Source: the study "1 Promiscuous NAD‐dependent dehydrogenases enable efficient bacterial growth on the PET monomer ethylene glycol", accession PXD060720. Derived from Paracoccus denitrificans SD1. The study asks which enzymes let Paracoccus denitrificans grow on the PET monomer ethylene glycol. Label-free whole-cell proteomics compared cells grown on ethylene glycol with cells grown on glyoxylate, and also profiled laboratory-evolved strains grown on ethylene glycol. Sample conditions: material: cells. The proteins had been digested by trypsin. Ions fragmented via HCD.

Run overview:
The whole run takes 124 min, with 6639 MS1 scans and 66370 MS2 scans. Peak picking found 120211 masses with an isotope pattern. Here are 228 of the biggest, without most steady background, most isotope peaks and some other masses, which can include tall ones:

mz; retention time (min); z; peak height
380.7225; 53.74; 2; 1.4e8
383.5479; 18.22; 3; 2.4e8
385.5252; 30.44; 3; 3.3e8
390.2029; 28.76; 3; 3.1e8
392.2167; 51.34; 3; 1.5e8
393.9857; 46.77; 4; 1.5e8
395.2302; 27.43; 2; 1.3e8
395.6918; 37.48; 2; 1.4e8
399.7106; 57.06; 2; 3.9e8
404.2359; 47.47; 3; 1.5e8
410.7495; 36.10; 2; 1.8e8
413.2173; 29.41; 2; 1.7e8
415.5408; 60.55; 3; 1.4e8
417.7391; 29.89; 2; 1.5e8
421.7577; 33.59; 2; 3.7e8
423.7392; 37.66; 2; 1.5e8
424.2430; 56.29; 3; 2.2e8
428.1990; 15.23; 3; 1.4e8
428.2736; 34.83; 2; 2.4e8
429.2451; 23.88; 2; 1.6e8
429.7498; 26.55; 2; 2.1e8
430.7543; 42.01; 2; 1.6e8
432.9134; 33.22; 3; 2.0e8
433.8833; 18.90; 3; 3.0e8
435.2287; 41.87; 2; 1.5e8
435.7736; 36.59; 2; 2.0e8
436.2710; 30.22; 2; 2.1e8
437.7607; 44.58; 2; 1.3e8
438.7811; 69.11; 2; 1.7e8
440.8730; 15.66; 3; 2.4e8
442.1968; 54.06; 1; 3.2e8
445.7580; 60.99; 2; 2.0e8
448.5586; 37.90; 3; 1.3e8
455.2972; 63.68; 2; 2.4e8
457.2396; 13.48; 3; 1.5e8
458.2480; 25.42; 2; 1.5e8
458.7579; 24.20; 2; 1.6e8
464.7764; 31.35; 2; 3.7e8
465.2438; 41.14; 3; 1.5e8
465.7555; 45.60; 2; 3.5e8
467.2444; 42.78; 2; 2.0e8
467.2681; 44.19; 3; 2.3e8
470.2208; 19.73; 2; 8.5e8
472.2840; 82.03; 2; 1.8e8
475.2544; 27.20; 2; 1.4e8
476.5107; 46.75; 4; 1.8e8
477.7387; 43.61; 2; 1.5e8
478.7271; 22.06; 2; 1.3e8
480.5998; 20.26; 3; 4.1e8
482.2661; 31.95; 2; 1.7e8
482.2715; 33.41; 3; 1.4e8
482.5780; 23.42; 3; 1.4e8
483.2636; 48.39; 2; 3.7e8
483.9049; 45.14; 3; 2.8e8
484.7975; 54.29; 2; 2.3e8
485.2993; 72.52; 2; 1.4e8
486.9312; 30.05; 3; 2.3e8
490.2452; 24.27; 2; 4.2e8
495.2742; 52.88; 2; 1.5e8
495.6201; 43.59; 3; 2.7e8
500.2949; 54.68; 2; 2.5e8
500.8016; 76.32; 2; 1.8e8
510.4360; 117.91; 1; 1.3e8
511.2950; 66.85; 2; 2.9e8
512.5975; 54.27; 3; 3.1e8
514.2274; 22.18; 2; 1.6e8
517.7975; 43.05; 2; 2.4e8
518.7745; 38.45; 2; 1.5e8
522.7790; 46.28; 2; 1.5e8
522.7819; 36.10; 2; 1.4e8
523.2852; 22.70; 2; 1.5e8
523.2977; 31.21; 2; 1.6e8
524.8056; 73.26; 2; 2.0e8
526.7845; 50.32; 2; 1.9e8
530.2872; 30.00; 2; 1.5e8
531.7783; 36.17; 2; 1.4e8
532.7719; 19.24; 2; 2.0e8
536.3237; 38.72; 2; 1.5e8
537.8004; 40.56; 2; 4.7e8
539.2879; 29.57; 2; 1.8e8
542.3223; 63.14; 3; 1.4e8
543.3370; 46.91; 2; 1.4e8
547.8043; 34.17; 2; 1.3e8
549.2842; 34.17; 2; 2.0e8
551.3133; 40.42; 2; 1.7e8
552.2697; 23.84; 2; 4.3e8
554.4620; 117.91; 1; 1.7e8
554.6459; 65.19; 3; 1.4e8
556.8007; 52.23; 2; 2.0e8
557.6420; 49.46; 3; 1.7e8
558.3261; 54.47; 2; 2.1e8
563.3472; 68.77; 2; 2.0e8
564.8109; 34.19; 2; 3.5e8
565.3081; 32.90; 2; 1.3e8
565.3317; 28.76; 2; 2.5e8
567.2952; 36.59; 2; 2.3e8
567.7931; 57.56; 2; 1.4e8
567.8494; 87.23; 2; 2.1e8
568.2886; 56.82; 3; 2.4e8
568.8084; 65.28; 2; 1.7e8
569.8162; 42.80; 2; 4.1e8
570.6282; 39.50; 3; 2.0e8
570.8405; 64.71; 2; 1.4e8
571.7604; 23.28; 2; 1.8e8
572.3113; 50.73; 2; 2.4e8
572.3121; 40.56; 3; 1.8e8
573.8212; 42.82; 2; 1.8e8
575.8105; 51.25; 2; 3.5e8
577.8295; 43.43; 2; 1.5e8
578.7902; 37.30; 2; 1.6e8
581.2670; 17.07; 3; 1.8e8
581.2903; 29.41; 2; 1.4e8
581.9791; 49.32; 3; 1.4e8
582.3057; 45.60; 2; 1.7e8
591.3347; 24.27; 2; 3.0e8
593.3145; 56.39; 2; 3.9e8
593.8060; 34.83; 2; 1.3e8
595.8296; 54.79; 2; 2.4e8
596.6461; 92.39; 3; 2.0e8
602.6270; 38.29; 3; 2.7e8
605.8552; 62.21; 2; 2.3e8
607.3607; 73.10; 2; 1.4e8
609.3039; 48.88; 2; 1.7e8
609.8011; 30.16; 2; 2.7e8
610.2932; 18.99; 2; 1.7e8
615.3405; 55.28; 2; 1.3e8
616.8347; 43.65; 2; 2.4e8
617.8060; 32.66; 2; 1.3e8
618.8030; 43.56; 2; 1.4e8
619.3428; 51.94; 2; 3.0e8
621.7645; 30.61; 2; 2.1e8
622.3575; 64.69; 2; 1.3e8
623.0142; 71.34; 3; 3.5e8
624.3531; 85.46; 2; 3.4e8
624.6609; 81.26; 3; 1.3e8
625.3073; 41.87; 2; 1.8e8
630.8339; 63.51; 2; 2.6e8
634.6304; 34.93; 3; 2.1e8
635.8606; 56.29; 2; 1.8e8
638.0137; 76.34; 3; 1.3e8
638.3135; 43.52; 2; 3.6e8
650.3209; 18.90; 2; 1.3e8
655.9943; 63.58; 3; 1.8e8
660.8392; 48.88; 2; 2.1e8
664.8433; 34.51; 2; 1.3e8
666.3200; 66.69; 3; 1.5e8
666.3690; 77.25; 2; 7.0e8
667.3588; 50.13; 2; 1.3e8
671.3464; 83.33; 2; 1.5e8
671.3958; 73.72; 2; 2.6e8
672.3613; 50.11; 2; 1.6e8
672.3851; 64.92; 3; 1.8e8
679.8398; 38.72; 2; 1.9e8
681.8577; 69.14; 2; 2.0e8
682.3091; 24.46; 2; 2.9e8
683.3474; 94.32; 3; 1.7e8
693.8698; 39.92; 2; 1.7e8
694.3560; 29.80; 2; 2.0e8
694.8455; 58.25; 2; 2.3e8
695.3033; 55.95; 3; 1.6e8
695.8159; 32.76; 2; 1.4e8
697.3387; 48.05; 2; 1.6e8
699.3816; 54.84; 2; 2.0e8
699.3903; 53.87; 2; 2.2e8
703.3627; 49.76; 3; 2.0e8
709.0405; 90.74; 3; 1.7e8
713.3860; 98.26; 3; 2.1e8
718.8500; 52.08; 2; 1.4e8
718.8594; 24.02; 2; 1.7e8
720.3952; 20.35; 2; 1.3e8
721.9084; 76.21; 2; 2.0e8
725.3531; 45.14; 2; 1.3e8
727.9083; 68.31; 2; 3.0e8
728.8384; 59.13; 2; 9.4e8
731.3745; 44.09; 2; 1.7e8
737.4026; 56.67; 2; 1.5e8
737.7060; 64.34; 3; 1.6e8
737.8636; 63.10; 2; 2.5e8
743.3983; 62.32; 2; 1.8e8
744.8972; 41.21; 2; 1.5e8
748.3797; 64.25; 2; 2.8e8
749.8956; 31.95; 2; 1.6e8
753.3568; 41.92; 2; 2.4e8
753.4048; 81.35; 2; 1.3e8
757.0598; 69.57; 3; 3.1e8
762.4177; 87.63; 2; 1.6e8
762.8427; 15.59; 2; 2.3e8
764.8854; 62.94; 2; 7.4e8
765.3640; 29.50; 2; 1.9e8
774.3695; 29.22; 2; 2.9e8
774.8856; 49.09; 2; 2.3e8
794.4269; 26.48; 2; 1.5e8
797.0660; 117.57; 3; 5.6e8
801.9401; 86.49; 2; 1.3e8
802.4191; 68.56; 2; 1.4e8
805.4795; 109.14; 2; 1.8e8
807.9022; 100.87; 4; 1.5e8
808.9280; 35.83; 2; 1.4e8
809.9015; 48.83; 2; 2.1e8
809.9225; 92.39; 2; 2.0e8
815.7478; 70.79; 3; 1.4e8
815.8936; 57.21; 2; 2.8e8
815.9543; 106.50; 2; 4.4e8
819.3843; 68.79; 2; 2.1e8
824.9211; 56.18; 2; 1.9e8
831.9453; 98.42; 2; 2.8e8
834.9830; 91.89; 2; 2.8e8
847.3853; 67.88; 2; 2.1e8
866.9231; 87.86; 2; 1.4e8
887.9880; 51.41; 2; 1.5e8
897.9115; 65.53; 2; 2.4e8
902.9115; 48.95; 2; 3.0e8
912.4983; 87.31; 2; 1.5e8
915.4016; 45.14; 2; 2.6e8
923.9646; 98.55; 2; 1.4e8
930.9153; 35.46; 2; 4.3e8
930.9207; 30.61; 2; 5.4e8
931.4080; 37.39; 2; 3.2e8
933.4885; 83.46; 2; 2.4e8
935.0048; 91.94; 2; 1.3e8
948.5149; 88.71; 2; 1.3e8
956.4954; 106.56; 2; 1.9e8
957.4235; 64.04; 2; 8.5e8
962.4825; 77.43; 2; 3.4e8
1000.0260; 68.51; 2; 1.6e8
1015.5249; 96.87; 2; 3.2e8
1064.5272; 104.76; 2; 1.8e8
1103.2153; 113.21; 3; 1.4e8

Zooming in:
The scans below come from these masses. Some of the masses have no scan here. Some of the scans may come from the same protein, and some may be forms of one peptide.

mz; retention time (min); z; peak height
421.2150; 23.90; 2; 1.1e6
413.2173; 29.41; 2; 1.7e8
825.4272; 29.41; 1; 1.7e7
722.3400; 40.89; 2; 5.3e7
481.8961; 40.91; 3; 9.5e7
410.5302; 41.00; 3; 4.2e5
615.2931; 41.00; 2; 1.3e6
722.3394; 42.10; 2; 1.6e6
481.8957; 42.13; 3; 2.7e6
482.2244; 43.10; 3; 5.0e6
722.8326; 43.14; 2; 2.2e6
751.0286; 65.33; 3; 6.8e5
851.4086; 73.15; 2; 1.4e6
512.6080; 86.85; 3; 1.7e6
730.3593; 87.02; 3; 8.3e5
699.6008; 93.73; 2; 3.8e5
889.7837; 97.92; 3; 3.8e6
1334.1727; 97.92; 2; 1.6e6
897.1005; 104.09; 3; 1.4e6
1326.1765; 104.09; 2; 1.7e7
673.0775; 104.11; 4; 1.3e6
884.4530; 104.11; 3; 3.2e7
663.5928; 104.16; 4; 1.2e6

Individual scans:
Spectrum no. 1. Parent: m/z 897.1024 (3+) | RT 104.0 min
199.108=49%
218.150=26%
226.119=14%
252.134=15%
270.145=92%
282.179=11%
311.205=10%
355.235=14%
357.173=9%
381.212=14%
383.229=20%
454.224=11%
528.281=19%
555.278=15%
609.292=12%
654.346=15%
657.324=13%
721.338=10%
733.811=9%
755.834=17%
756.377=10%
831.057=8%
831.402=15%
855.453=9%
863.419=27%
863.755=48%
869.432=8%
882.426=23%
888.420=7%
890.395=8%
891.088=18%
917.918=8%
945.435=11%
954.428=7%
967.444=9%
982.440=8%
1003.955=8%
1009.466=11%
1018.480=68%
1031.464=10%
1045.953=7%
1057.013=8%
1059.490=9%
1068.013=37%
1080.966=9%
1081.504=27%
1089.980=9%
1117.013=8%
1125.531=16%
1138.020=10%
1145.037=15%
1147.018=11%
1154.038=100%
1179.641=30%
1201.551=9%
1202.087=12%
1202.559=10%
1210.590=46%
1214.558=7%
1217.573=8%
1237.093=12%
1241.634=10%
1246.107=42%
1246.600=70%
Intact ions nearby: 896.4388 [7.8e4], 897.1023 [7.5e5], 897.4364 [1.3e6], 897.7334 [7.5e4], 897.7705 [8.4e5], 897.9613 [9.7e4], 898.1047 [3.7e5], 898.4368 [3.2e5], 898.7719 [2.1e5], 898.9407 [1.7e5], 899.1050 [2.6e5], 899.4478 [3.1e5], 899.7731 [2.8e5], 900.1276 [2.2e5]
Plausible peptides:
1. TPALGDVPYAVQMEPNLVVEFYAK with a potassium ion in place of a proton (+37.956 Da); the site is not settled	0.90
Source protein: Small ribosomal subunit protein uS4 (rpsD, A1BA23)
Interpreted peaks:
199.108: b(2)
218.150: y(2)
252.134: b(3)-H2O
270.145: b(3)
282.179: int. PAL
355.235: a(4)
381.212: y(3)
383.229: b(4)
528.281: y(4)
555.278: b(6)
654.346: b(7)
657.324: y(5)
855.453: y(7)
863.419: y(23)+++
863.755: y(23)+++ isotope
888.420: y(15)++
1018.480: y(17)++
1068.013: y(18)++
1117.013: y(19)-NH3++
1125.531: y(19)++
1145.037: y(20)-H2O++
1154.038: y(20)++
1179.641: y(10)
1210.590: y(21)++
1237.093: y(22)-H2O++
1246.107: y(22)++
1246.600: y(22)++ isotope

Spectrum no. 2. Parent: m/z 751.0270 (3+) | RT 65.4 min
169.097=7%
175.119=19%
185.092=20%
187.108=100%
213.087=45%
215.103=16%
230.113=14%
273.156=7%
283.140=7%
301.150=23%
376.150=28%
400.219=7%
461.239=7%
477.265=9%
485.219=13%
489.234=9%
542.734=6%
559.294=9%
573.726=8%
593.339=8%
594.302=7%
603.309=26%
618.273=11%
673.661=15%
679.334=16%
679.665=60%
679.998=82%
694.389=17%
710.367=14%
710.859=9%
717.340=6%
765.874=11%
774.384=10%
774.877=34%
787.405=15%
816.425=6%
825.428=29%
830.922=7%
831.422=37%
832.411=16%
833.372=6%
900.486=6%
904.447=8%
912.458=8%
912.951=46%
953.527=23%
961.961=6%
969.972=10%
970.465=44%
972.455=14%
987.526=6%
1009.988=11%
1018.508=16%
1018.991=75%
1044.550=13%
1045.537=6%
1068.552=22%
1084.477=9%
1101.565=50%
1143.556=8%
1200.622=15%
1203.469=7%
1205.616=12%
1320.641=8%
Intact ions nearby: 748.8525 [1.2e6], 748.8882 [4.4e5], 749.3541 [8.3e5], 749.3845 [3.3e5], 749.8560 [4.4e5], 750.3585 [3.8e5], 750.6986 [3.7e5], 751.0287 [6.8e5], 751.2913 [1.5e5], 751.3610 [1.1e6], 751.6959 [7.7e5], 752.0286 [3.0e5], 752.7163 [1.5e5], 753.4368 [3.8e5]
Plausible peptides:
1. DVPDYLEVDHN[+0.9840]KMTATFVR	0.99
Source protein: Small ribosomal subunit protein uS4 (rpsD, A1BA23)
Interpreted peaks:
175.119: y(1)
185.092: int. PD-CO
187.108: a(2)
213.087: int. PD
215.103: b(2)
376.150: int. PDY
477.265: y(8)++
489.234: int. PDYL
593.339: y(5)
594.302: y(10)-H2O++
603.309: y(10)++
618.273: int. PDYLE
679.665: y(17)+++
679.998: y(17)+++ isotope
694.389: y(6)
765.874: y(13)-H2O++
774.877: y(13)++
825.428: y(7)
831.422: y(14)++
904.447: y(15)-NH3++
912.951: y(15)++
953.527: y(8)
970.465: y(16)++
1009.988: y(17)-H2O++
1018.991: y(17)++
1068.552: y(9)
1205.616: y(10)
1320.641: y(11)

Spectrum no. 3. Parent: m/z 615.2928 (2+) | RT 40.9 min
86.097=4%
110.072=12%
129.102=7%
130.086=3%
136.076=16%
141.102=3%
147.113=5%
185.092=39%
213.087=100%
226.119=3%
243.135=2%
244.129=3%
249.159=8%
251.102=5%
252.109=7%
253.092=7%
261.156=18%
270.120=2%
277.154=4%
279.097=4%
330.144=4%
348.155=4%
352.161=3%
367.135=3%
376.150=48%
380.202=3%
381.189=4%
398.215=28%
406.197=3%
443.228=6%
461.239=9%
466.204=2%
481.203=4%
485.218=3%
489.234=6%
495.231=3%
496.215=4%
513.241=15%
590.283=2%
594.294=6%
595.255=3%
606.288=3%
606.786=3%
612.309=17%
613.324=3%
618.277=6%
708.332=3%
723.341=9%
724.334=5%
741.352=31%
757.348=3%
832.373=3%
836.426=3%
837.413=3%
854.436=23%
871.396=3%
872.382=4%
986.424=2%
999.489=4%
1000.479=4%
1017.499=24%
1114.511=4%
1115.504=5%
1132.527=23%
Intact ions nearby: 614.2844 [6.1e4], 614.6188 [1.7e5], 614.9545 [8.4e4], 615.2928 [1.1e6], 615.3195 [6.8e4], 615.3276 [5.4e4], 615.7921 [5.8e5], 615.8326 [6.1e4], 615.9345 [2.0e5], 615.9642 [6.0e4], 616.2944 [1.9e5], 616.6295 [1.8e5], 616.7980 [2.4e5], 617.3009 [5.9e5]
Plausible peptides:
1. PDYLEVDHNK	0.99
Source protein: Small ribosomal subunit protein uS4 (rpsD, A1BA23)
Interpreted peaks:
86.097: imm(L/I)
110.072: imm(H)
129.102: y(1)-H2O
130.086: y(1)-NH3
136.076: imm(Y)
147.113: y(1)
185.092: a(2)
213.087: b(2)
243.135: int. LE
244.129: y(2)-NH3
249.159: int. YL-CO
251.102: int. DY-CO
252.109: int. HN
253.092: int. DH
261.156: y(2)
277.154: int. YL
279.097: int. DY
348.155: a(3)
352.161: int. VDH
367.135: int. DHN
376.150: b(3)
380.202: y(3)-H2O
381.189: y(3)-NH3
398.215: y(3)
406.197: int. YLE
461.239: a(4)
466.204: int. VDHN
481.203: int. EVDH
485.218: b(8)++
489.234: b(4)
495.231: y(4)-H2O
496.215: y(4)-NH3
513.241: y(4)
590.283: a(5)
594.294: y(5)-H2O
606.288: p-H2O++
606.786: p-H2O++ isotope
612.309: y(5)
618.277: b(5)
723.341: y(6)-H2O
741.352: y(6)
832.373: b(7)
836.426: y(7)-H2O
837.413: y(7)-NH3
854.436: y(7)
999.489: y(8)-H2O
1000.479: y(8)-NH3
1017.499: y(8)
1114.511: y(9)-H2O
1115.504: y(9)-NH3
1132.527: y(9)

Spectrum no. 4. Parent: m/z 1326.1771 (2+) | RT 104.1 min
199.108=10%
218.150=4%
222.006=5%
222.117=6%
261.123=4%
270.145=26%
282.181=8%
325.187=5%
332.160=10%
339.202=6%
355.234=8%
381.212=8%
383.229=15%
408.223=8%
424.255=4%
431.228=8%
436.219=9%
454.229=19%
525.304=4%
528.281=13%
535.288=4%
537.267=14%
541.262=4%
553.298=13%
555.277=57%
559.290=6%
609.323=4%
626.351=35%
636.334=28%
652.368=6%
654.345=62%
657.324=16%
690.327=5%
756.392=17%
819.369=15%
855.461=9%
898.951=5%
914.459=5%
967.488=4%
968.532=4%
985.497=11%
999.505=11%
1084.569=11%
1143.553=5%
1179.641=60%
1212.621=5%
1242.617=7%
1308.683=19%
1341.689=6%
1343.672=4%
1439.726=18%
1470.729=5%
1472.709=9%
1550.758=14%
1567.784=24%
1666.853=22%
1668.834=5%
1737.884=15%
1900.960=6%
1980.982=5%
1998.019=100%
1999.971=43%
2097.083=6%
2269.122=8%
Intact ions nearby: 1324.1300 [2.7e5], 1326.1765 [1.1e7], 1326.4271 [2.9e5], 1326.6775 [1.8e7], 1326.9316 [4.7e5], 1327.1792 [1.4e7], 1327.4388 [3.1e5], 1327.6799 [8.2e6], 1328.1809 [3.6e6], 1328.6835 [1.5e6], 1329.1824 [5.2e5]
Compared with scan 1, the neutral mass is about 37.95 Da lighter. Shared peaks include scan 1's b(6), b(7), y(2), y(3), y(4), y(5), y(7) and y(10). Shifted by that mass, divided by the ion's charge: scan 1's y(17)++ to 999.505.
Plausible peptides:
1. TPALGDVPYAVQMEPNLVVEFYAK	0.99
Source protein: Small ribosomal subunit protein uS4 (rpsD, A1BA23)
Interpreted peaks:
199.108: b(2)
218.150: y(2)
261.123: int. PY
270.145: b(3)
282.181: int. PAL
325.187: int. PNL
332.160: int. PYA
339.202: int. PALG
355.234: a(4)
381.212: y(3)
383.229: b(4)
424.255: int. PNLV
431.228: int. VPYA
454.229: int. EPNL
528.281: y(4)
537.267: b(6)-H2O
553.298: int. PALGDV
555.277: b(6)
559.290: int. PYAVQ
626.351: a(7)
636.334: b(7)-H2O
652.368: int. PNLVVE
654.345: b(7)
657.324: y(5)
690.327: int. PYAVQM
756.392: y(6)
855.461: y(7)
914.459: b(9)
967.488: b(10)-H2O
985.497: b(10)
999.505: y(17)++
1084.569: b(11)
1179.641: y(10)
1212.621: b(12)
1308.683: y(11)
1343.672: b(13)
1439.726: y(12)
1472.709: b(14)
1550.758: y(13)-NH3
1567.784: y(13)
1666.853: y(14)
1737.884: y(15)
1900.960: y(16)
1980.982: y(17)-NH3
1998.019: y(17)
2097.083: y(18)
2269.122: y(20)

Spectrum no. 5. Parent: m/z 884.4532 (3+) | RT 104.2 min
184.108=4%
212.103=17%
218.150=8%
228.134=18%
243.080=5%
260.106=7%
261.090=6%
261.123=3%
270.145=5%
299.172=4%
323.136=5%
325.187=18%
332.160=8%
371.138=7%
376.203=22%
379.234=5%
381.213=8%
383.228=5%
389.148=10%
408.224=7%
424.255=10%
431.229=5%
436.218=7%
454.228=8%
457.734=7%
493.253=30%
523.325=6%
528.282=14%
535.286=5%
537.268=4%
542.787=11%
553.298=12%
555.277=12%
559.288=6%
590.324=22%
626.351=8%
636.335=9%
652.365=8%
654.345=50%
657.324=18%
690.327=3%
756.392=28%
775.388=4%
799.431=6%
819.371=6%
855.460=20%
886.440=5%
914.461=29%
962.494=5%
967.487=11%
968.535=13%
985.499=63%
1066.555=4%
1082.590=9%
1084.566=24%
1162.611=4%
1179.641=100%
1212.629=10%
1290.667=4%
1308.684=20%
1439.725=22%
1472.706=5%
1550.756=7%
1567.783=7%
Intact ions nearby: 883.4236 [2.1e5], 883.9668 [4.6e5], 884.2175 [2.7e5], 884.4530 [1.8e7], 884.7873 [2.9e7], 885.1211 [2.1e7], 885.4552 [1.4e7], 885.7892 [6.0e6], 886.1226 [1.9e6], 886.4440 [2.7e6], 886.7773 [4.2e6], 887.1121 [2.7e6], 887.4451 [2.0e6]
The same neutral mass as scan 4, in a different charge state and at about the same time. The peaks in common include that scan's y(4), y(5), y(6), y(7), y(10), y(11), y(12) and y(13).
Plausible peptides:
1. TPALGDVPYAVQMEPNLVVEFYAK	0.95
Source protein: Small ribosomal subunit protein uS4 (rpsD, A1BA23)
Interpreted peaks:
184.108: int. PN-CO
212.103: int. PN
218.150: y(2)
228.134: int. VQ
243.080: int. ME-H2O
260.106: int. QM
261.090: int. ME
261.123: int. PY
270.145: b(3)
299.172: int. AVQ
325.187: int. PNL
332.160: int. PYA
371.138: int. QME-H2O
381.213: y(3)
383.228: b(4)
389.148: int. QME
424.255: int. PNLV
431.229: int. VPYA
454.228: int. EPNL
523.325: int. PNLVV
528.282: y(4)
537.268: b(6)-H2O
553.298: int. PALGDV
555.277: b(6)
559.288: int. PYAVQ
590.324: y(10)++
626.351: a(7)
636.335: b(7)-H2O
652.365: int. PNLVVE
654.345: b(7)
657.324: y(5)
690.327: int. PYAVQM
756.392: y(6)
775.388: y(13)-H2O++
855.460: y(7)
914.461: b(9)
967.487: b(10)-H2O
985.499: b(10)
1066.555: b(11)-H2O
1082.590: y(9)
1084.566: b(11)
1162.611: y(10)-NH3
1179.641: y(10)
1212.629: b(12)
1290.667: y(11)-H2O
1308.684: y(11)
1439.725: y(12)
1472.706: b(14)
1550.756: y(13)-NH3
1567.783: y(13)

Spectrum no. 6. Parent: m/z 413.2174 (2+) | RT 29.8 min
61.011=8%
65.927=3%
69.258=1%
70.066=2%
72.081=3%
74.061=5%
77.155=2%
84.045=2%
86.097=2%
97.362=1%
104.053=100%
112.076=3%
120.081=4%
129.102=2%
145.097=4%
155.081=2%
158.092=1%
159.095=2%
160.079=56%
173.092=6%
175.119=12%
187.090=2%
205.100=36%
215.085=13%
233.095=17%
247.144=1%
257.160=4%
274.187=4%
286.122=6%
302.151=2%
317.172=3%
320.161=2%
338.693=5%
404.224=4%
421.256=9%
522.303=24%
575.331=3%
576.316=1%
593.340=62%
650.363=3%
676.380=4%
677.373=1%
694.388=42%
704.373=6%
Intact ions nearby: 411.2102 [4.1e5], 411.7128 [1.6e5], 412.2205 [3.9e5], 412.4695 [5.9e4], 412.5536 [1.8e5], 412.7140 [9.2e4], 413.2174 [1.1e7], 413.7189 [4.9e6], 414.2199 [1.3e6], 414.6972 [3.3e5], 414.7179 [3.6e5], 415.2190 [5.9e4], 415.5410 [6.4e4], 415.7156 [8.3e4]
Compared with scan 2, the neutral mass is about 1425.64 Da lighter. Shared peaks include scan 2's y(1), y(5) and y(6).
Plausible peptides:
1. MTATFVR	0.99
Source protein: Small ribosomal subunit protein uS4 (rpsD, A1BA23)
Interpreted peaks:
72.081: imm(V)
74.061: imm(T)
104.053: imm(M)
120.081: imm(F)
145.097: int. TA-CO
155.081: int. TA-H2O
158.092: y(1)-NH3
173.092: int. TA
175.119: y(1)
205.100: a(2)
215.085: b(2)-H2O
233.095: b(2)
247.144: int. FV
257.160: y(2)-NH3
274.187: y(2)
286.122: b(3)-H2O
302.151: int. ATF-H2O
320.161: int. ATF
338.693: y(6)-H2O++
421.256: y(3)
522.303: y(4)
575.331: y(5)-H2O
576.316: y(5)-NH3
593.340: y(5)
676.380: y(6)-H2O
694.388: y(6)

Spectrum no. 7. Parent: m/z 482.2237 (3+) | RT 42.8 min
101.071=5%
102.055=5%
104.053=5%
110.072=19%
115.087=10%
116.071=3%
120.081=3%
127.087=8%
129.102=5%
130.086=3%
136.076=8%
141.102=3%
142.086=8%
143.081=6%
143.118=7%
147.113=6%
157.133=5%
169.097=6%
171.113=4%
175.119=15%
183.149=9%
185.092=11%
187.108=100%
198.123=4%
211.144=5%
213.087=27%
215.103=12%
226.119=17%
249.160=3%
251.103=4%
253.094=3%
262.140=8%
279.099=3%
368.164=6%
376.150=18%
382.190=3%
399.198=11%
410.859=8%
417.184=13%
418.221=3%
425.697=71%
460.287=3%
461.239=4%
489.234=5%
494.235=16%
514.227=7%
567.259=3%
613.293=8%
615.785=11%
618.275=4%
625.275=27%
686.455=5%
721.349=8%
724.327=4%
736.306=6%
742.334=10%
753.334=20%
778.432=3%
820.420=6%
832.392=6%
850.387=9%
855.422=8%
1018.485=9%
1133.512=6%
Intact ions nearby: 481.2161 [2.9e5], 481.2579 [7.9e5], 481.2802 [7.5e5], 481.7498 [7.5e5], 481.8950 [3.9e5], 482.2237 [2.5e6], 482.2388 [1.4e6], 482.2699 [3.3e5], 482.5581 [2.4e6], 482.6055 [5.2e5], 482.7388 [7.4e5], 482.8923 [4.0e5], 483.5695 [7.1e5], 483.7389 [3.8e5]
Relative to scan 2, the neutral mass is about 806.41 Da lighter. Shared peaks include scan 2's b(2). Moved by the same mass, divided by the ion's charge: that scan's y(8) to 147.113 (y(1) here), y(9) to 262.140 (y(2) here), y(10) to 399.198 (y(3) here), y(11) to 514.227 (y(4) here), y(16)++ to 567.259 (y(9)++ here).
Plausible peptides:
1. DVPDYLEVDHN[+0.9840]K	0.99
Source protein: Small ribosomal subunit protein uS4 (rpsD, A1BA23)
Interpreted peaks:
102.055: imm(E)
110.072: imm(H)
129.102: y(1)-H2O
130.086: y(1)-NH3
136.076: imm(Y)
147.113: y(1)
187.108: a(2)
215.103: b(2)
262.140: y(2)
376.150: int. PDY
399.198: y(3)
410.859: y(10)+++
489.234: int. PDYL
514.227: y(4)
567.259: y(9)++
613.293: y(5)
615.785: y(10)++
618.275: int. PDYLE
724.327: y(6)-H2O
742.334: y(6)
855.422: y(7)
1018.485: y(8)
1133.512: y(9)

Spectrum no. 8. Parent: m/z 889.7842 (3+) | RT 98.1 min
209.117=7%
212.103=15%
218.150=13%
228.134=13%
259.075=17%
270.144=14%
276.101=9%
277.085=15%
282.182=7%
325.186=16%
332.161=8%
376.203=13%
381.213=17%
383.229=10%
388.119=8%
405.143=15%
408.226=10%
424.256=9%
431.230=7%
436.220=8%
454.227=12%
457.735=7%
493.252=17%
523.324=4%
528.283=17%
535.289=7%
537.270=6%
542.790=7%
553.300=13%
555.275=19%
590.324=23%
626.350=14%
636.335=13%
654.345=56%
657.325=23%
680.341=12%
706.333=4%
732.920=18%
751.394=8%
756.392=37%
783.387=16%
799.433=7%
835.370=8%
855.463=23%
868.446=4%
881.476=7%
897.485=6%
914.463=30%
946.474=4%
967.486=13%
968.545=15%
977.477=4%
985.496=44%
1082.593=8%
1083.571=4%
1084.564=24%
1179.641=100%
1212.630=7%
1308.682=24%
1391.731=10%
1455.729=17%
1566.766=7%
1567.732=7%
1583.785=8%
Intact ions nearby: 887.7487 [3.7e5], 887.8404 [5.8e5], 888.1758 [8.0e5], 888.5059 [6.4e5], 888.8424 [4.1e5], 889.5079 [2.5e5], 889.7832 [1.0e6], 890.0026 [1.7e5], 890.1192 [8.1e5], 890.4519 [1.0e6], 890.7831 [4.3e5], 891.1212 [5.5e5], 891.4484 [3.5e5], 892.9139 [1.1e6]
Relative to scan 4, this peptide measures about 15.99 Da heavier. Shared peaks include that scan's y(2), y(3), y(4), y(5), y(6), y(7), y(10) and y(11). Shifted by that mass: scan 4's y(12) to 1455.729, y(13) to 1583.785.
Plausible peptides:
1. TPALGDVPYAVQM[+15.9949]EPNLVVEFYAK	0.95
Source protein: Small ribosomal subunit protein uS4 (rpsD, A1BA23)
Interpreted peaks:
212.103: int. PN
218.150: y(2)
228.134: int. VQ
259.075: int. M[+15.9949]E-H2O
270.144: b(3)
276.101: int. QM[+15.9949]
277.085: int. M[+15.9949]E
282.182: int. PAL
325.186: int. PNL
332.161: int. PYA
381.213: y(3)
383.229: b(4)
405.143: int. QM[+15.9949]E
424.256: int. PNLV
431.230: int. VPYA
454.227: int. EPNL
523.324: int. PNLVV
528.283: y(4)
537.270: b(6)-H2O
553.300: int. PALGDV
555.275: b(6)
590.324: y(10)++
626.350: a(7)
636.335: b(7)-H2O
654.345: b(7)
657.325: y(5)
751.394: b(8)
756.392: y(6)
783.387: y(13)-H2O++
855.463: y(7)
868.446: y(15)-H2O++
914.463: b(9)
967.486: b(10)-H2O
968.545: y(8)
985.496: b(10)
1082.593: y(9)
1084.564: b(11)
1179.641: y(10)
1212.630: b(12)
1308.682: y(11)
1455.729: y(12)
1566.766: y(13)-NH3
1567.732: b(15)-H2O
1583.785: y(13)

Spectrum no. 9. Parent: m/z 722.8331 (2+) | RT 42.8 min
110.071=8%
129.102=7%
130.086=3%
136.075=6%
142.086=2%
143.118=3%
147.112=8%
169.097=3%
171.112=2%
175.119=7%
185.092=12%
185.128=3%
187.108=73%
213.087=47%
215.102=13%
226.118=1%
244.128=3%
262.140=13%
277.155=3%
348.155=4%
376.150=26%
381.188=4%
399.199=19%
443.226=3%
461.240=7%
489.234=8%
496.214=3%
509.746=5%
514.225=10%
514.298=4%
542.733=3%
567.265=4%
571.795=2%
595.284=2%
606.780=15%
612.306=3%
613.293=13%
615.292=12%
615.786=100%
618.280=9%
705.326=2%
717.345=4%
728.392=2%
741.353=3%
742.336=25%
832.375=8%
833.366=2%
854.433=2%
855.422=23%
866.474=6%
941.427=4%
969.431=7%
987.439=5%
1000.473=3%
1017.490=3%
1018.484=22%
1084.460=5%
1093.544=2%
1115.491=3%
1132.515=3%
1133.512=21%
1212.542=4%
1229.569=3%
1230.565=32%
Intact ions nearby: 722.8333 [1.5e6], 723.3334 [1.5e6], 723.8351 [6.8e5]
Same neutral mass as scan 7, at another charge and at about the same time. The peaks in common include scan 7's y(4), y(5), y(6), y(7), y(8), y(9), y(9)++ and y(10)++.
Plausible peptides:
1. DVPDYLEVDHN[+0.9840]K	0.99
Source protein: Small ribosomal subunit protein uS4 (rpsD, A1BA23)
Interpreted peaks:
110.071: imm(H)
129.102: y(1)-H2O
130.086: y(1)-NH3
136.075: imm(Y)
147.112: y(1)
185.092: int. PD-CO
187.108: a(2)
213.087: int. PD
215.102: b(2)
244.128: y(2)-H2O
262.140: y(2)
277.155: int. YL
376.150: int. PDY
381.188: y(3)-H2O
399.199: y(3)
489.234: int. PDYL
496.214: y(4)-H2O
509.746: y(8)++
514.225: y(4)
567.265: y(9)++
595.284: y(5)-H2O
606.780: y(10)-H2O++
613.293: y(5)
615.786: y(10)++
618.280: int. PDYLE
717.345: int. PDYLEV
742.336: y(6)
832.375: b(7)
855.422: y(7)
1000.473: y(8)-H2O
1018.484: y(8)
1115.491: y(9)-H2O
1133.512: y(9)
1230.565: y(10)

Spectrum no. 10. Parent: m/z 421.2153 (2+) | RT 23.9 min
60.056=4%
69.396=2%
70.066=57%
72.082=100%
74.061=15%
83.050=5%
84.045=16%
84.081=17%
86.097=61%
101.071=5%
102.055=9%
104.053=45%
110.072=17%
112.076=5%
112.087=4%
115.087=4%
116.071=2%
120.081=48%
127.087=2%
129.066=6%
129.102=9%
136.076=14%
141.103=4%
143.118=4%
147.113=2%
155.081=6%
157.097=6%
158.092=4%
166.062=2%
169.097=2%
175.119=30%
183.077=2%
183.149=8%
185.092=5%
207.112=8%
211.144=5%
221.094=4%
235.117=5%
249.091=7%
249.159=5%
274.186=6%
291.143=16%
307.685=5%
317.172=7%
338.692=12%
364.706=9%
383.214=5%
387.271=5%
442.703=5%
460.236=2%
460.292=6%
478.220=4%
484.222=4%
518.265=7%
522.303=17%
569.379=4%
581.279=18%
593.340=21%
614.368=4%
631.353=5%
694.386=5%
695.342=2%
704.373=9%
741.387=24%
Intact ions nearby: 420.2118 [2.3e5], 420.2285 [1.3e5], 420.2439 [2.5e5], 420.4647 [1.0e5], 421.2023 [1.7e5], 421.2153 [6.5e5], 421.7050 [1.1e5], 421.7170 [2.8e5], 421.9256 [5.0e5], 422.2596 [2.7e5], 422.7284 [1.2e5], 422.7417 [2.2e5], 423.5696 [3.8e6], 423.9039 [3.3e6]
Compared with scan 6, the neutral mass is about 16.00 Da heavier. The peaks in common include that scan's y(1), y(2), y(4), y(5) and y(6). Moved by the same mass: that scan's b(2) to 249.091.
Plausible peptides:
1. M[+15.9949]TATFVR	0.99
Source protein: Small ribosomal subunit protein uS4 (rpsD, A1BA23)
Interpreted peaks:
72.082: imm(V)
74.061: imm(T)
104.053: imm(M)
112.087: imm(R-NH3)
120.081: imm(F)
158.092: y(1)-NH3
175.119: y(1)
185.092: b(2)-CH4SO
221.094: a(2)
249.091: b(2)
274.186: y(2)
338.692: y(6)-H2O++
522.303: y(4)
593.340: y(5)
694.386: y(6)

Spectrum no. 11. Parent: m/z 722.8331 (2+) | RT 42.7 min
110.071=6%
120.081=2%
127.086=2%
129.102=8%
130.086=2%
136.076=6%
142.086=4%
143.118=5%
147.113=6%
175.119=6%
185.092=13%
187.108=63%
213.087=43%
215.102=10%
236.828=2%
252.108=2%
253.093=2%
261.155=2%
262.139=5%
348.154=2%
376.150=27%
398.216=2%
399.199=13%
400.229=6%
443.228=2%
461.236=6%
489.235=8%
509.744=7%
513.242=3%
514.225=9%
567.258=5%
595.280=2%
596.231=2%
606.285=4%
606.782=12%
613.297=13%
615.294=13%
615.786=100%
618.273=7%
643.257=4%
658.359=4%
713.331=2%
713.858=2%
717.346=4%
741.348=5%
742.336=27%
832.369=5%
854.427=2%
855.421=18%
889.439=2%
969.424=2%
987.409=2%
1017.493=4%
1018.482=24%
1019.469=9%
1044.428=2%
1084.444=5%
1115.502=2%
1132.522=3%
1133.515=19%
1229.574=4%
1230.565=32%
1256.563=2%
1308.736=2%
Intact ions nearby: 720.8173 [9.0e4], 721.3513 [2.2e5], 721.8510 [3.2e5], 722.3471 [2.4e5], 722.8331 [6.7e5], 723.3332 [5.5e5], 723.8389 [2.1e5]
The same precursor as scan 9 and at about the same time. Shared peaks include that scan's y(6), y(7), y(8), y(8)++, y(9), y(9)++, y(10) and y(10)++.
Plausible peptides:
1. DVPDYLEVDHN[+0.9840]K	0.98
Source protein: Small ribosomal subunit protein uS4 (rpsD, A1BA23)
Interpreted peaks:
110.071: imm(H)
129.102: y(1)-H2O
130.086: y(1)-NH3
136.076: imm(Y)
147.113: y(1)
185.092: int. PD-CO
187.108: a(2)
213.087: int. PD
215.102: b(2)
253.093: int. DH
262.139: y(2)
376.150: int. PDY
399.199: y(3)
489.235: int. PDYL
509.744: y(8)++
514.225: y(4)
567.258: y(9)++
595.280: y(5)-H2O
606.782: y(10)-H2O++
613.297: y(5)
615.786: y(10)++
618.273: int. PDYLE
717.346: int. PDYLEV
742.336: y(6)
832.369: b(7)
855.421: y(7)
1018.482: y(8)
1115.502: y(9)-H2O
1133.515: y(9)
1230.565: y(10)

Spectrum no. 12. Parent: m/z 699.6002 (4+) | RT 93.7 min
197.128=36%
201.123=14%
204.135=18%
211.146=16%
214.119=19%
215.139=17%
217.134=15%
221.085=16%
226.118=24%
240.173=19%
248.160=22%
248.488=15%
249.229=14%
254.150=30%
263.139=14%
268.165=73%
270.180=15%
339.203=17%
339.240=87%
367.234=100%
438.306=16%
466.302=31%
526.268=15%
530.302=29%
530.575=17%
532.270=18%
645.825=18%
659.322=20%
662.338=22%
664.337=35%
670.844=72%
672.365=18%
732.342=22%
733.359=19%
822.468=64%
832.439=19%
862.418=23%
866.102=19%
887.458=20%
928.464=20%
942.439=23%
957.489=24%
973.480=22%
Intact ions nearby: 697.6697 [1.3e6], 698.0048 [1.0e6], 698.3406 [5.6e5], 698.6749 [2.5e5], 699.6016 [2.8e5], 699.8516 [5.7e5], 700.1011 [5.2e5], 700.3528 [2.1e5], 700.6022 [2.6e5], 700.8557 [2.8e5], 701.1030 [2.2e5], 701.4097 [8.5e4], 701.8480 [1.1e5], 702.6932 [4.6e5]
Plausible peptides: no confident match

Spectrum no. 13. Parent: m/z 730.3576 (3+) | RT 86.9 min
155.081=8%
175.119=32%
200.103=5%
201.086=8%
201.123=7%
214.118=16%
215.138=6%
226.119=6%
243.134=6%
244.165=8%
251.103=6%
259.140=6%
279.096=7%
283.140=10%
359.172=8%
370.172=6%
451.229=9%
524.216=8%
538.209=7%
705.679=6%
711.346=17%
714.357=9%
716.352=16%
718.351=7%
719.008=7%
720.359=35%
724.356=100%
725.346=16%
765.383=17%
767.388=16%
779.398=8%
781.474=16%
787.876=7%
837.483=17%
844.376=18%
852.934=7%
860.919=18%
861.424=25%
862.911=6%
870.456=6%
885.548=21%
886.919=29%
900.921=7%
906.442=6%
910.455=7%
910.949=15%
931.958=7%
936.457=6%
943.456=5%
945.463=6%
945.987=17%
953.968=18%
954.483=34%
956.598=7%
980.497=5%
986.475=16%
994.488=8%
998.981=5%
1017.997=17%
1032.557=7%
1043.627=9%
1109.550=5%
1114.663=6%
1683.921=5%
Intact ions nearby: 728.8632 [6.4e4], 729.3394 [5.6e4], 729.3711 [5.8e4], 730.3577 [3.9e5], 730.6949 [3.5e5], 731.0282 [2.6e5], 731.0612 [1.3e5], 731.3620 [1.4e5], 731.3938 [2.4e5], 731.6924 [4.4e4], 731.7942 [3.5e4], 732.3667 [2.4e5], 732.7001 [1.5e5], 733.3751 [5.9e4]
Plausible peptides: not identified

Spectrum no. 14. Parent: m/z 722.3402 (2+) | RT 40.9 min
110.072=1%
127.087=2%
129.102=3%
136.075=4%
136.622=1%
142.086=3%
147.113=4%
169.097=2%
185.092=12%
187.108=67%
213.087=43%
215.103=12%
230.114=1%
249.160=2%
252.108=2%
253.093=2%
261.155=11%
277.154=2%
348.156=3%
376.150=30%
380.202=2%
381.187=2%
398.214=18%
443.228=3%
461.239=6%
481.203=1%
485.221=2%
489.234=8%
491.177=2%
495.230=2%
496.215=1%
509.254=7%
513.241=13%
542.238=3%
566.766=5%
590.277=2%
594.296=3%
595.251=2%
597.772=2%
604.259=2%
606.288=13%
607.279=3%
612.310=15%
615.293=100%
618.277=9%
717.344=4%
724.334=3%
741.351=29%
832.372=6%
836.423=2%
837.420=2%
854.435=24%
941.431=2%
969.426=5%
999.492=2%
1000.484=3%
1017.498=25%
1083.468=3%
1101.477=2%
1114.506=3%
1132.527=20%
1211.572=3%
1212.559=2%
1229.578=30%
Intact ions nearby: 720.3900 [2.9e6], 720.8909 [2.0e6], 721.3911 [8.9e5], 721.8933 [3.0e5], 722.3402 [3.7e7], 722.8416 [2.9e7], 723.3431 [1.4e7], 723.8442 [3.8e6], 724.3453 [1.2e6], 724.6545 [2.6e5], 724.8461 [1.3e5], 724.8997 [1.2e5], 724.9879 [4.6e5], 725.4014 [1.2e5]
Compared with scan 7, this peptide measures about 0.98 Da lighter. Recurring here: scan 7's b(2) and y(1). Shifted by that mass: scan 7's y(2) to 261.155, y(3) to 398.214, y(4) to 513.241, y(5) to 612.310, y(6) to 741.351.
Plausible peptides:
1. DVPDYLEVDHNK	0.99
Source protein: Small ribosomal subunit protein uS4 (rpsD, A1BA23)
Interpreted peaks:
110.072: imm(H)
129.102: y(1)-H2O
136.075: imm(Y)
147.113: y(1)
185.092: int. PD-CO
187.108: a(2)
213.087: int. PD
215.103: b(2)
249.160: int. YL-CO
252.108: int. HN
253.093: int. DH
261.155: y(2)
277.154: int. YL
376.150: int. PDY
380.202: y(3)-H2O
381.187: y(3)-NH3
398.214: y(3)
481.203: int. EVDH
489.234: int. PDYL
495.230: y(4)-H2O
496.215: y(4)-NH3
509.254: y(8)++
513.241: y(4)
566.766: y(9)++
594.296: y(5)-H2O
606.288: y(10)-H2O++
612.310: y(5)
615.293: y(10)++
618.277: int. PDYLE
717.344: int. PDYLEV
741.351: y(6)
832.372: b(7)
836.423: y(7)-H2O
854.435: y(7)
999.492: y(8)-H2O
1017.498: y(8)
1114.506: y(9)-H2O
1132.527: y(9)
1211.572: y(10)-H2O
1212.559: y(10)-NH3
1229.578: y(10)

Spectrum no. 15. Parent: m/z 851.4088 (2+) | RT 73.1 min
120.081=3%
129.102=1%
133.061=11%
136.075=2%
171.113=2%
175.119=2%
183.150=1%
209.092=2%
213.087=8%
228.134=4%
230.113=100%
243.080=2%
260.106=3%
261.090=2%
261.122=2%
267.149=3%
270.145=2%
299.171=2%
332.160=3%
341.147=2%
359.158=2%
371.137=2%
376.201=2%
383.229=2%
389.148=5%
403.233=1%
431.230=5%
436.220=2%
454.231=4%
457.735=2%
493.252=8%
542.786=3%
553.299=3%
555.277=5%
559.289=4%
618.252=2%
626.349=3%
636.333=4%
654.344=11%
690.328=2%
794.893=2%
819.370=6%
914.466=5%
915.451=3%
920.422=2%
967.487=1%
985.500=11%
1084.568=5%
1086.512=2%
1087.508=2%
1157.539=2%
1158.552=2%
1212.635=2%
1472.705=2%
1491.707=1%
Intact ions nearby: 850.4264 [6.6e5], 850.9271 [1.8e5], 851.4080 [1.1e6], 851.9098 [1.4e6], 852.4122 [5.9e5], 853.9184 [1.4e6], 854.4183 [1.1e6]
Against scan 5, this peptide measures about 949.53 Da lighter. Recurring here: that scan's b(4), b(6), b(7), b(9), b(10), b(11), b(12) and b(14). Shifted by that mass: that scan's y(10) to 230.113 (y(2) here), y(11) to 359.158 (y(3) here), y(13) to 618.252 (y(5) here).
Plausible peptides:
1. TPALGDVPYAVQMEPN	0.99
Source protein: Small ribosomal subunit protein uS4 (rpsD, A1BA23)
Interpreted peaks:
133.061: y(1)
136.075: imm(Y)
171.113: a(2)
213.087: y(2)-NH3
228.134: int. VQ
230.113: y(2)
243.080: int. ME-H2O
260.106: int. QM
261.090: int. ME
261.122: int. PY
270.145: b(3)
299.171: int. AVQ
332.160: int. PYA
341.147: y(3)-H2O
359.158: y(3)
371.137: int. QME-H2O
383.229: b(4)
389.148: int. QME
431.230: int. VPYA
454.231: int. PALGD
553.299: int. PALGDV
555.277: b(6)
559.289: int. PYAVQ
618.252: y(5)
626.349: a(7)
636.333: b(7)-H2O
654.344: b(7)
690.328: int. PYAVQM
914.466: b(9)
967.487: b(10)-H2O
985.500: b(10)
1084.568: b(11)
1212.635: b(12)
1472.705: b(14)

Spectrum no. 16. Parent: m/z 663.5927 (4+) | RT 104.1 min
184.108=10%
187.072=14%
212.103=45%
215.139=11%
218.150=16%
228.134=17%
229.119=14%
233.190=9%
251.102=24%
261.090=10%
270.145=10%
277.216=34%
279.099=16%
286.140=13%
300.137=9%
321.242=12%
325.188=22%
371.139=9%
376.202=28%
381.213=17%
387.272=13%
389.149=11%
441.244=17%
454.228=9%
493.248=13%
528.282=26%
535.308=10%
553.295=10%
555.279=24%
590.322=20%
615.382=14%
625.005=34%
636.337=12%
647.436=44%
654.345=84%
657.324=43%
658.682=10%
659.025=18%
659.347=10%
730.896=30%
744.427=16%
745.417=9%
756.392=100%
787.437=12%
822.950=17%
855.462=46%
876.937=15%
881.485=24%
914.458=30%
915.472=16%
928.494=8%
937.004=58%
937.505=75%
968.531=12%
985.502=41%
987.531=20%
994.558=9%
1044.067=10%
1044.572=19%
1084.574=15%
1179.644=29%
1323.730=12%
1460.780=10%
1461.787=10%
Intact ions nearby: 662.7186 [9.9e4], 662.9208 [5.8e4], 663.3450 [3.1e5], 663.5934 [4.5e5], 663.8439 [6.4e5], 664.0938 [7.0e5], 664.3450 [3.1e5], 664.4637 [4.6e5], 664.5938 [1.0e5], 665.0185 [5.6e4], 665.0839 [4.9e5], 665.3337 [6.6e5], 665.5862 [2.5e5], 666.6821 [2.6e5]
The same neutral mass as scan 4, in a different charge state and at about the same time. The peaks in common include scan 4's b(11), y(2), y(3), y(4), y(5), y(6), y(7) and y(10).
Plausible peptides:
1. TPALGDVPYAVQMEPNLVVEFYAK	0.99
Source protein: Small ribosomal subunit protein uS4 (rpsD, A1BA23)
Interpreted peaks:
218.150: y(2)
270.145: b(3)
286.140: int. LGD
325.188: int. PNL
371.139: int. QME-H2O
381.213: y(3)
389.149: int. QME
454.228: int. EPNL
528.282: y(4)
553.295: int. PALGDV
555.279: b(6)
590.322: y(10)++
636.337: b(7)-H2O
654.345: b(7)
657.324: y(5)
756.392: y(6)
855.462: y(7)
914.458: b(9)
985.502: b(10)
1084.574: b(11)
1179.644: y(10)

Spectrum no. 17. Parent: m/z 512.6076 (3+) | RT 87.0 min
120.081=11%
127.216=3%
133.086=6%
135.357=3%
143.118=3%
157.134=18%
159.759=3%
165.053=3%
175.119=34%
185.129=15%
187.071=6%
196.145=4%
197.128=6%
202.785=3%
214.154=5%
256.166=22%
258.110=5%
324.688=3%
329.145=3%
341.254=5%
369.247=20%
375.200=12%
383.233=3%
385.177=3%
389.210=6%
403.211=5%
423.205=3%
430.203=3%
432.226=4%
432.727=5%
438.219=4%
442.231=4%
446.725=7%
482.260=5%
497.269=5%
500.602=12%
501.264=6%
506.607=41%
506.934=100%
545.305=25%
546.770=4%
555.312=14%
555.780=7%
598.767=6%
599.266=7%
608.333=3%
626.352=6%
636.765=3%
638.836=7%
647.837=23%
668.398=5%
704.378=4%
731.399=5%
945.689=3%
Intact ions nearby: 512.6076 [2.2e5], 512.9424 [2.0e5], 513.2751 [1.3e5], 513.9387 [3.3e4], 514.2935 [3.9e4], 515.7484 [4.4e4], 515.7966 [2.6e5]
Plausible peptides:
1. QLAIVLESVGLAER with a calcium ion in place of two protons (+37.947 Da) (unlocalised)	0.90
Source protein: Small ribosomal subunit protein uS4 (rpsD, A1BA23)
Interpreted peaks:
157.134: int. LA-CO
175.119: y(1)
185.129: int. LA
214.154: a(2)
375.200: y(3)
432.226: y(12)+++
506.607: p-H2O+++
506.934: p-NH3+++
545.305: y(5)
546.770: y(10)-H2O++
555.780: y(10)++
638.836: y(12)-H2O++
647.837: y(12)++
704.378: y(13)++
731.399: y(7)

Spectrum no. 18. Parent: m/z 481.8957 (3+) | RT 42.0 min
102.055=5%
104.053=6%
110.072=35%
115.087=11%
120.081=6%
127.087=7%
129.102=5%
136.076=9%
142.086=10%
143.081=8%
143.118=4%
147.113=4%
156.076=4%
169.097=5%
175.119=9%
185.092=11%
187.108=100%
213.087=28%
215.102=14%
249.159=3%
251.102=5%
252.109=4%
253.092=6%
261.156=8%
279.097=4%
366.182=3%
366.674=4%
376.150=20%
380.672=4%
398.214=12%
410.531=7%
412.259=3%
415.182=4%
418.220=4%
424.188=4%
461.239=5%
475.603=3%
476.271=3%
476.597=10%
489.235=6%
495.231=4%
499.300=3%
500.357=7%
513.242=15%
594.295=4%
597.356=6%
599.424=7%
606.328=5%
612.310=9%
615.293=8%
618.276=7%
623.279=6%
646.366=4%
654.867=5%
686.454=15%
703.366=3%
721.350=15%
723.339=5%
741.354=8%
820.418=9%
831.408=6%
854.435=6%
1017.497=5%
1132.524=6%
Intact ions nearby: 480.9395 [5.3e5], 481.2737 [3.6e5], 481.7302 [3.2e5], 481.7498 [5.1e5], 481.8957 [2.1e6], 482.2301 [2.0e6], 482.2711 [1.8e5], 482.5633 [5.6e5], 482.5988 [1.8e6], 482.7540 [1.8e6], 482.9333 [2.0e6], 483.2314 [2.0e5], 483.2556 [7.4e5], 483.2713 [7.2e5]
Same neutral mass as scan 14, at another charge. Shared peaks include scan 14's y(3), y(4), y(5), y(6), y(7), y(8), y(9) and y(10)++.
Plausible peptides:
1. DVPDYLEVDHNK	0.99
Source protein: Small ribosomal subunit protein uS4 (rpsD, A1BA23)
Interpreted peaks:
102.055: imm(E)
110.072: imm(H)
129.102: y(1)-H2O
136.076: imm(Y)
147.113: y(1)
185.092: int. PD-CO
187.108: a(2)
213.087: int. PD
215.102: b(2)
251.102: int. DY-CO
252.109: int. HN
253.092: int. DH
261.156: y(2)
279.097: int. DY
376.150: int. PDY
398.214: y(3)
410.531: y(10)+++
489.235: int. PDYL
495.231: y(4)-H2O
513.242: y(4)
594.295: y(5)-H2O
612.310: y(5)
615.293: y(10)++
618.276: int. PDYLE
723.339: y(6)-H2O
741.354: y(6)
854.435: y(7)
1017.497: y(8)
1132.524: y(9)

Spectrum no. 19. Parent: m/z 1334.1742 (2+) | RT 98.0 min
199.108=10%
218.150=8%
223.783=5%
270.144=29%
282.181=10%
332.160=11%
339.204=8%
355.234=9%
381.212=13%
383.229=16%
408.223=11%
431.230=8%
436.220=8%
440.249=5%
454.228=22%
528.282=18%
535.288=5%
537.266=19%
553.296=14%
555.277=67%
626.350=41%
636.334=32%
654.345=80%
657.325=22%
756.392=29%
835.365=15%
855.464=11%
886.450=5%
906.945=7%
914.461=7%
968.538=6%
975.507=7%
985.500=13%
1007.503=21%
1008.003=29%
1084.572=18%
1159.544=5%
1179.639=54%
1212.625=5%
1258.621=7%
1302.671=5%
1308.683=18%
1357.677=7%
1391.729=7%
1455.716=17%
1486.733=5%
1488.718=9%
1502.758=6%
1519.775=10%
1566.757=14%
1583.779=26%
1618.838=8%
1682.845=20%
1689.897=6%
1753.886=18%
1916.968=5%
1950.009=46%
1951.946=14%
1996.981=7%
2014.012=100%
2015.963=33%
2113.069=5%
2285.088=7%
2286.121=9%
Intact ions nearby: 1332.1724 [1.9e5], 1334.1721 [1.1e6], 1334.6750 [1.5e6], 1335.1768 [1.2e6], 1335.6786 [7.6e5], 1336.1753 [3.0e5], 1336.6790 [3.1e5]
Same neutral mass as scan 8, in a different charge state and at about the same time. The peaks in common include scan 8's y(5), y(6), y(7), y(8), y(10), y(11), y(12) and y(13).
Plausible peptides:
1. TPALGDVPYAVQM[+15.9949]EPNLVVEFYAK	0.99
Source protein: Small ribosomal subunit protein uS4 (rpsD, A1BA23)
Interpreted peaks:
199.108: b(2)
218.150: y(2)
270.144: b(3)
282.181: int. PAL
332.160: int. PYA
339.204: int. PALG
355.234: a(4)
381.212: y(3)
383.229: b(4)
431.230: int. VPYA
440.249: b(5)
454.228: int. EPNL
528.282: y(4)
537.266: b(6)-H2O
553.296: int. PALGDV
555.277: b(6)
626.350: a(7)
636.334: b(7)-H2O
654.345: b(7)
657.325: y(5)
756.392: y(6)
855.464: y(7)
914.461: b(9)
968.538: y(8)
975.507: y(17)-CH4SO++
985.500: b(10)
1007.503: y(17)++
1008.003: y(17)++ isotope
1084.572: b(11)
1179.639: y(10)
1212.625: b(12)
1308.683: y(11)
1391.729: y(12)-CH4SO
1455.716: y(12)
1519.775: y(13)-CH4SO
1566.757: y(13)-NH3
1583.779: y(13)
1618.838: y(14)-CH4SO
1682.845: y(14)
1753.886: y(15)
1950.009: y(17)-CH4SO
1996.981: y(17)-NH3
2014.012: y(17)
2113.069: y(18)

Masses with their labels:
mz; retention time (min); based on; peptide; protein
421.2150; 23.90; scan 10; M[+15.9949]TATFVR; rpsD
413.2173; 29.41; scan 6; MTATFVR; rpsD
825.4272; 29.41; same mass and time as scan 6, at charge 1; MTATFVR; rpsD
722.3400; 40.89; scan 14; DVPDYLEVDHNK; rpsD
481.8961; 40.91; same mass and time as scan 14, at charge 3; DVPDYLEVDHNK; rpsD
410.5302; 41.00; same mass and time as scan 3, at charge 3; PDYLEVDHNK; rpsD
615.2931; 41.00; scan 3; PDYLEVDHNK; rpsD
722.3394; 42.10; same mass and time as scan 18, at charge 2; DVPDYLEVDHNK; rpsD
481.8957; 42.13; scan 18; DVPDYLEVDHNK; rpsD
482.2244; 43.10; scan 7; DVPDYLEVDHN[+0.9840]K; rpsD
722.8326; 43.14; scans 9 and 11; DVPDYLEVDHN[+0.9840]K; rpsD
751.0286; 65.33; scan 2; DVPDYLEVDHN[+0.9840]KMTATFVR; rpsD
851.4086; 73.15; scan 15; TPALGDVPYAVQMEPN; rpsD
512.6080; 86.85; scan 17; QLAIVLESVGLAER with a calcium ion in place of two protons (+37.947 Da); the site is not settled; rpsD
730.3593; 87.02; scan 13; not assigned; -
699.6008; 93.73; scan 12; not assigned; -
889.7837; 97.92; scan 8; TPALGDVPYAVQM[+15.9949]EPNLVVEFYAK; rpsD
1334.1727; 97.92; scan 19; TPALGDVPYAVQM[+15.9949]EPNLVVEFYAK; rpsD
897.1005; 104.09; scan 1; TPALGDVPYAVQMEPNLVVEFYAK + a potassium ion in place of a proton (+37.956 Da) (site open); rpsD
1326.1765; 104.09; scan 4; TPALGDVPYAVQMEPNLVVEFYAK; rpsD
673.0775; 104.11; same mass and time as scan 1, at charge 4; TPALGDVPYAVQMEPNLVVEFYAK with a potassium ion in place of a proton (+37.956 Da); the site is not settled; rpsD
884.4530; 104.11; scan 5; TPALGDVPYAVQMEPNLVVEFYAK; rpsD
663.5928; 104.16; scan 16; TPALGDVPYAVQMEPNLVVEFYAK; rpsD

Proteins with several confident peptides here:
- Scans 1, 2, 3, 4, 5, 6, 7, 8, 9, 10, 11, 14, 15, 16, 17, 18 and 19: 7 peptides of Small ribosomal subunit protein uS4 (rpsD, A1BA23). These scans cover residues 149-205 of its 206 residues.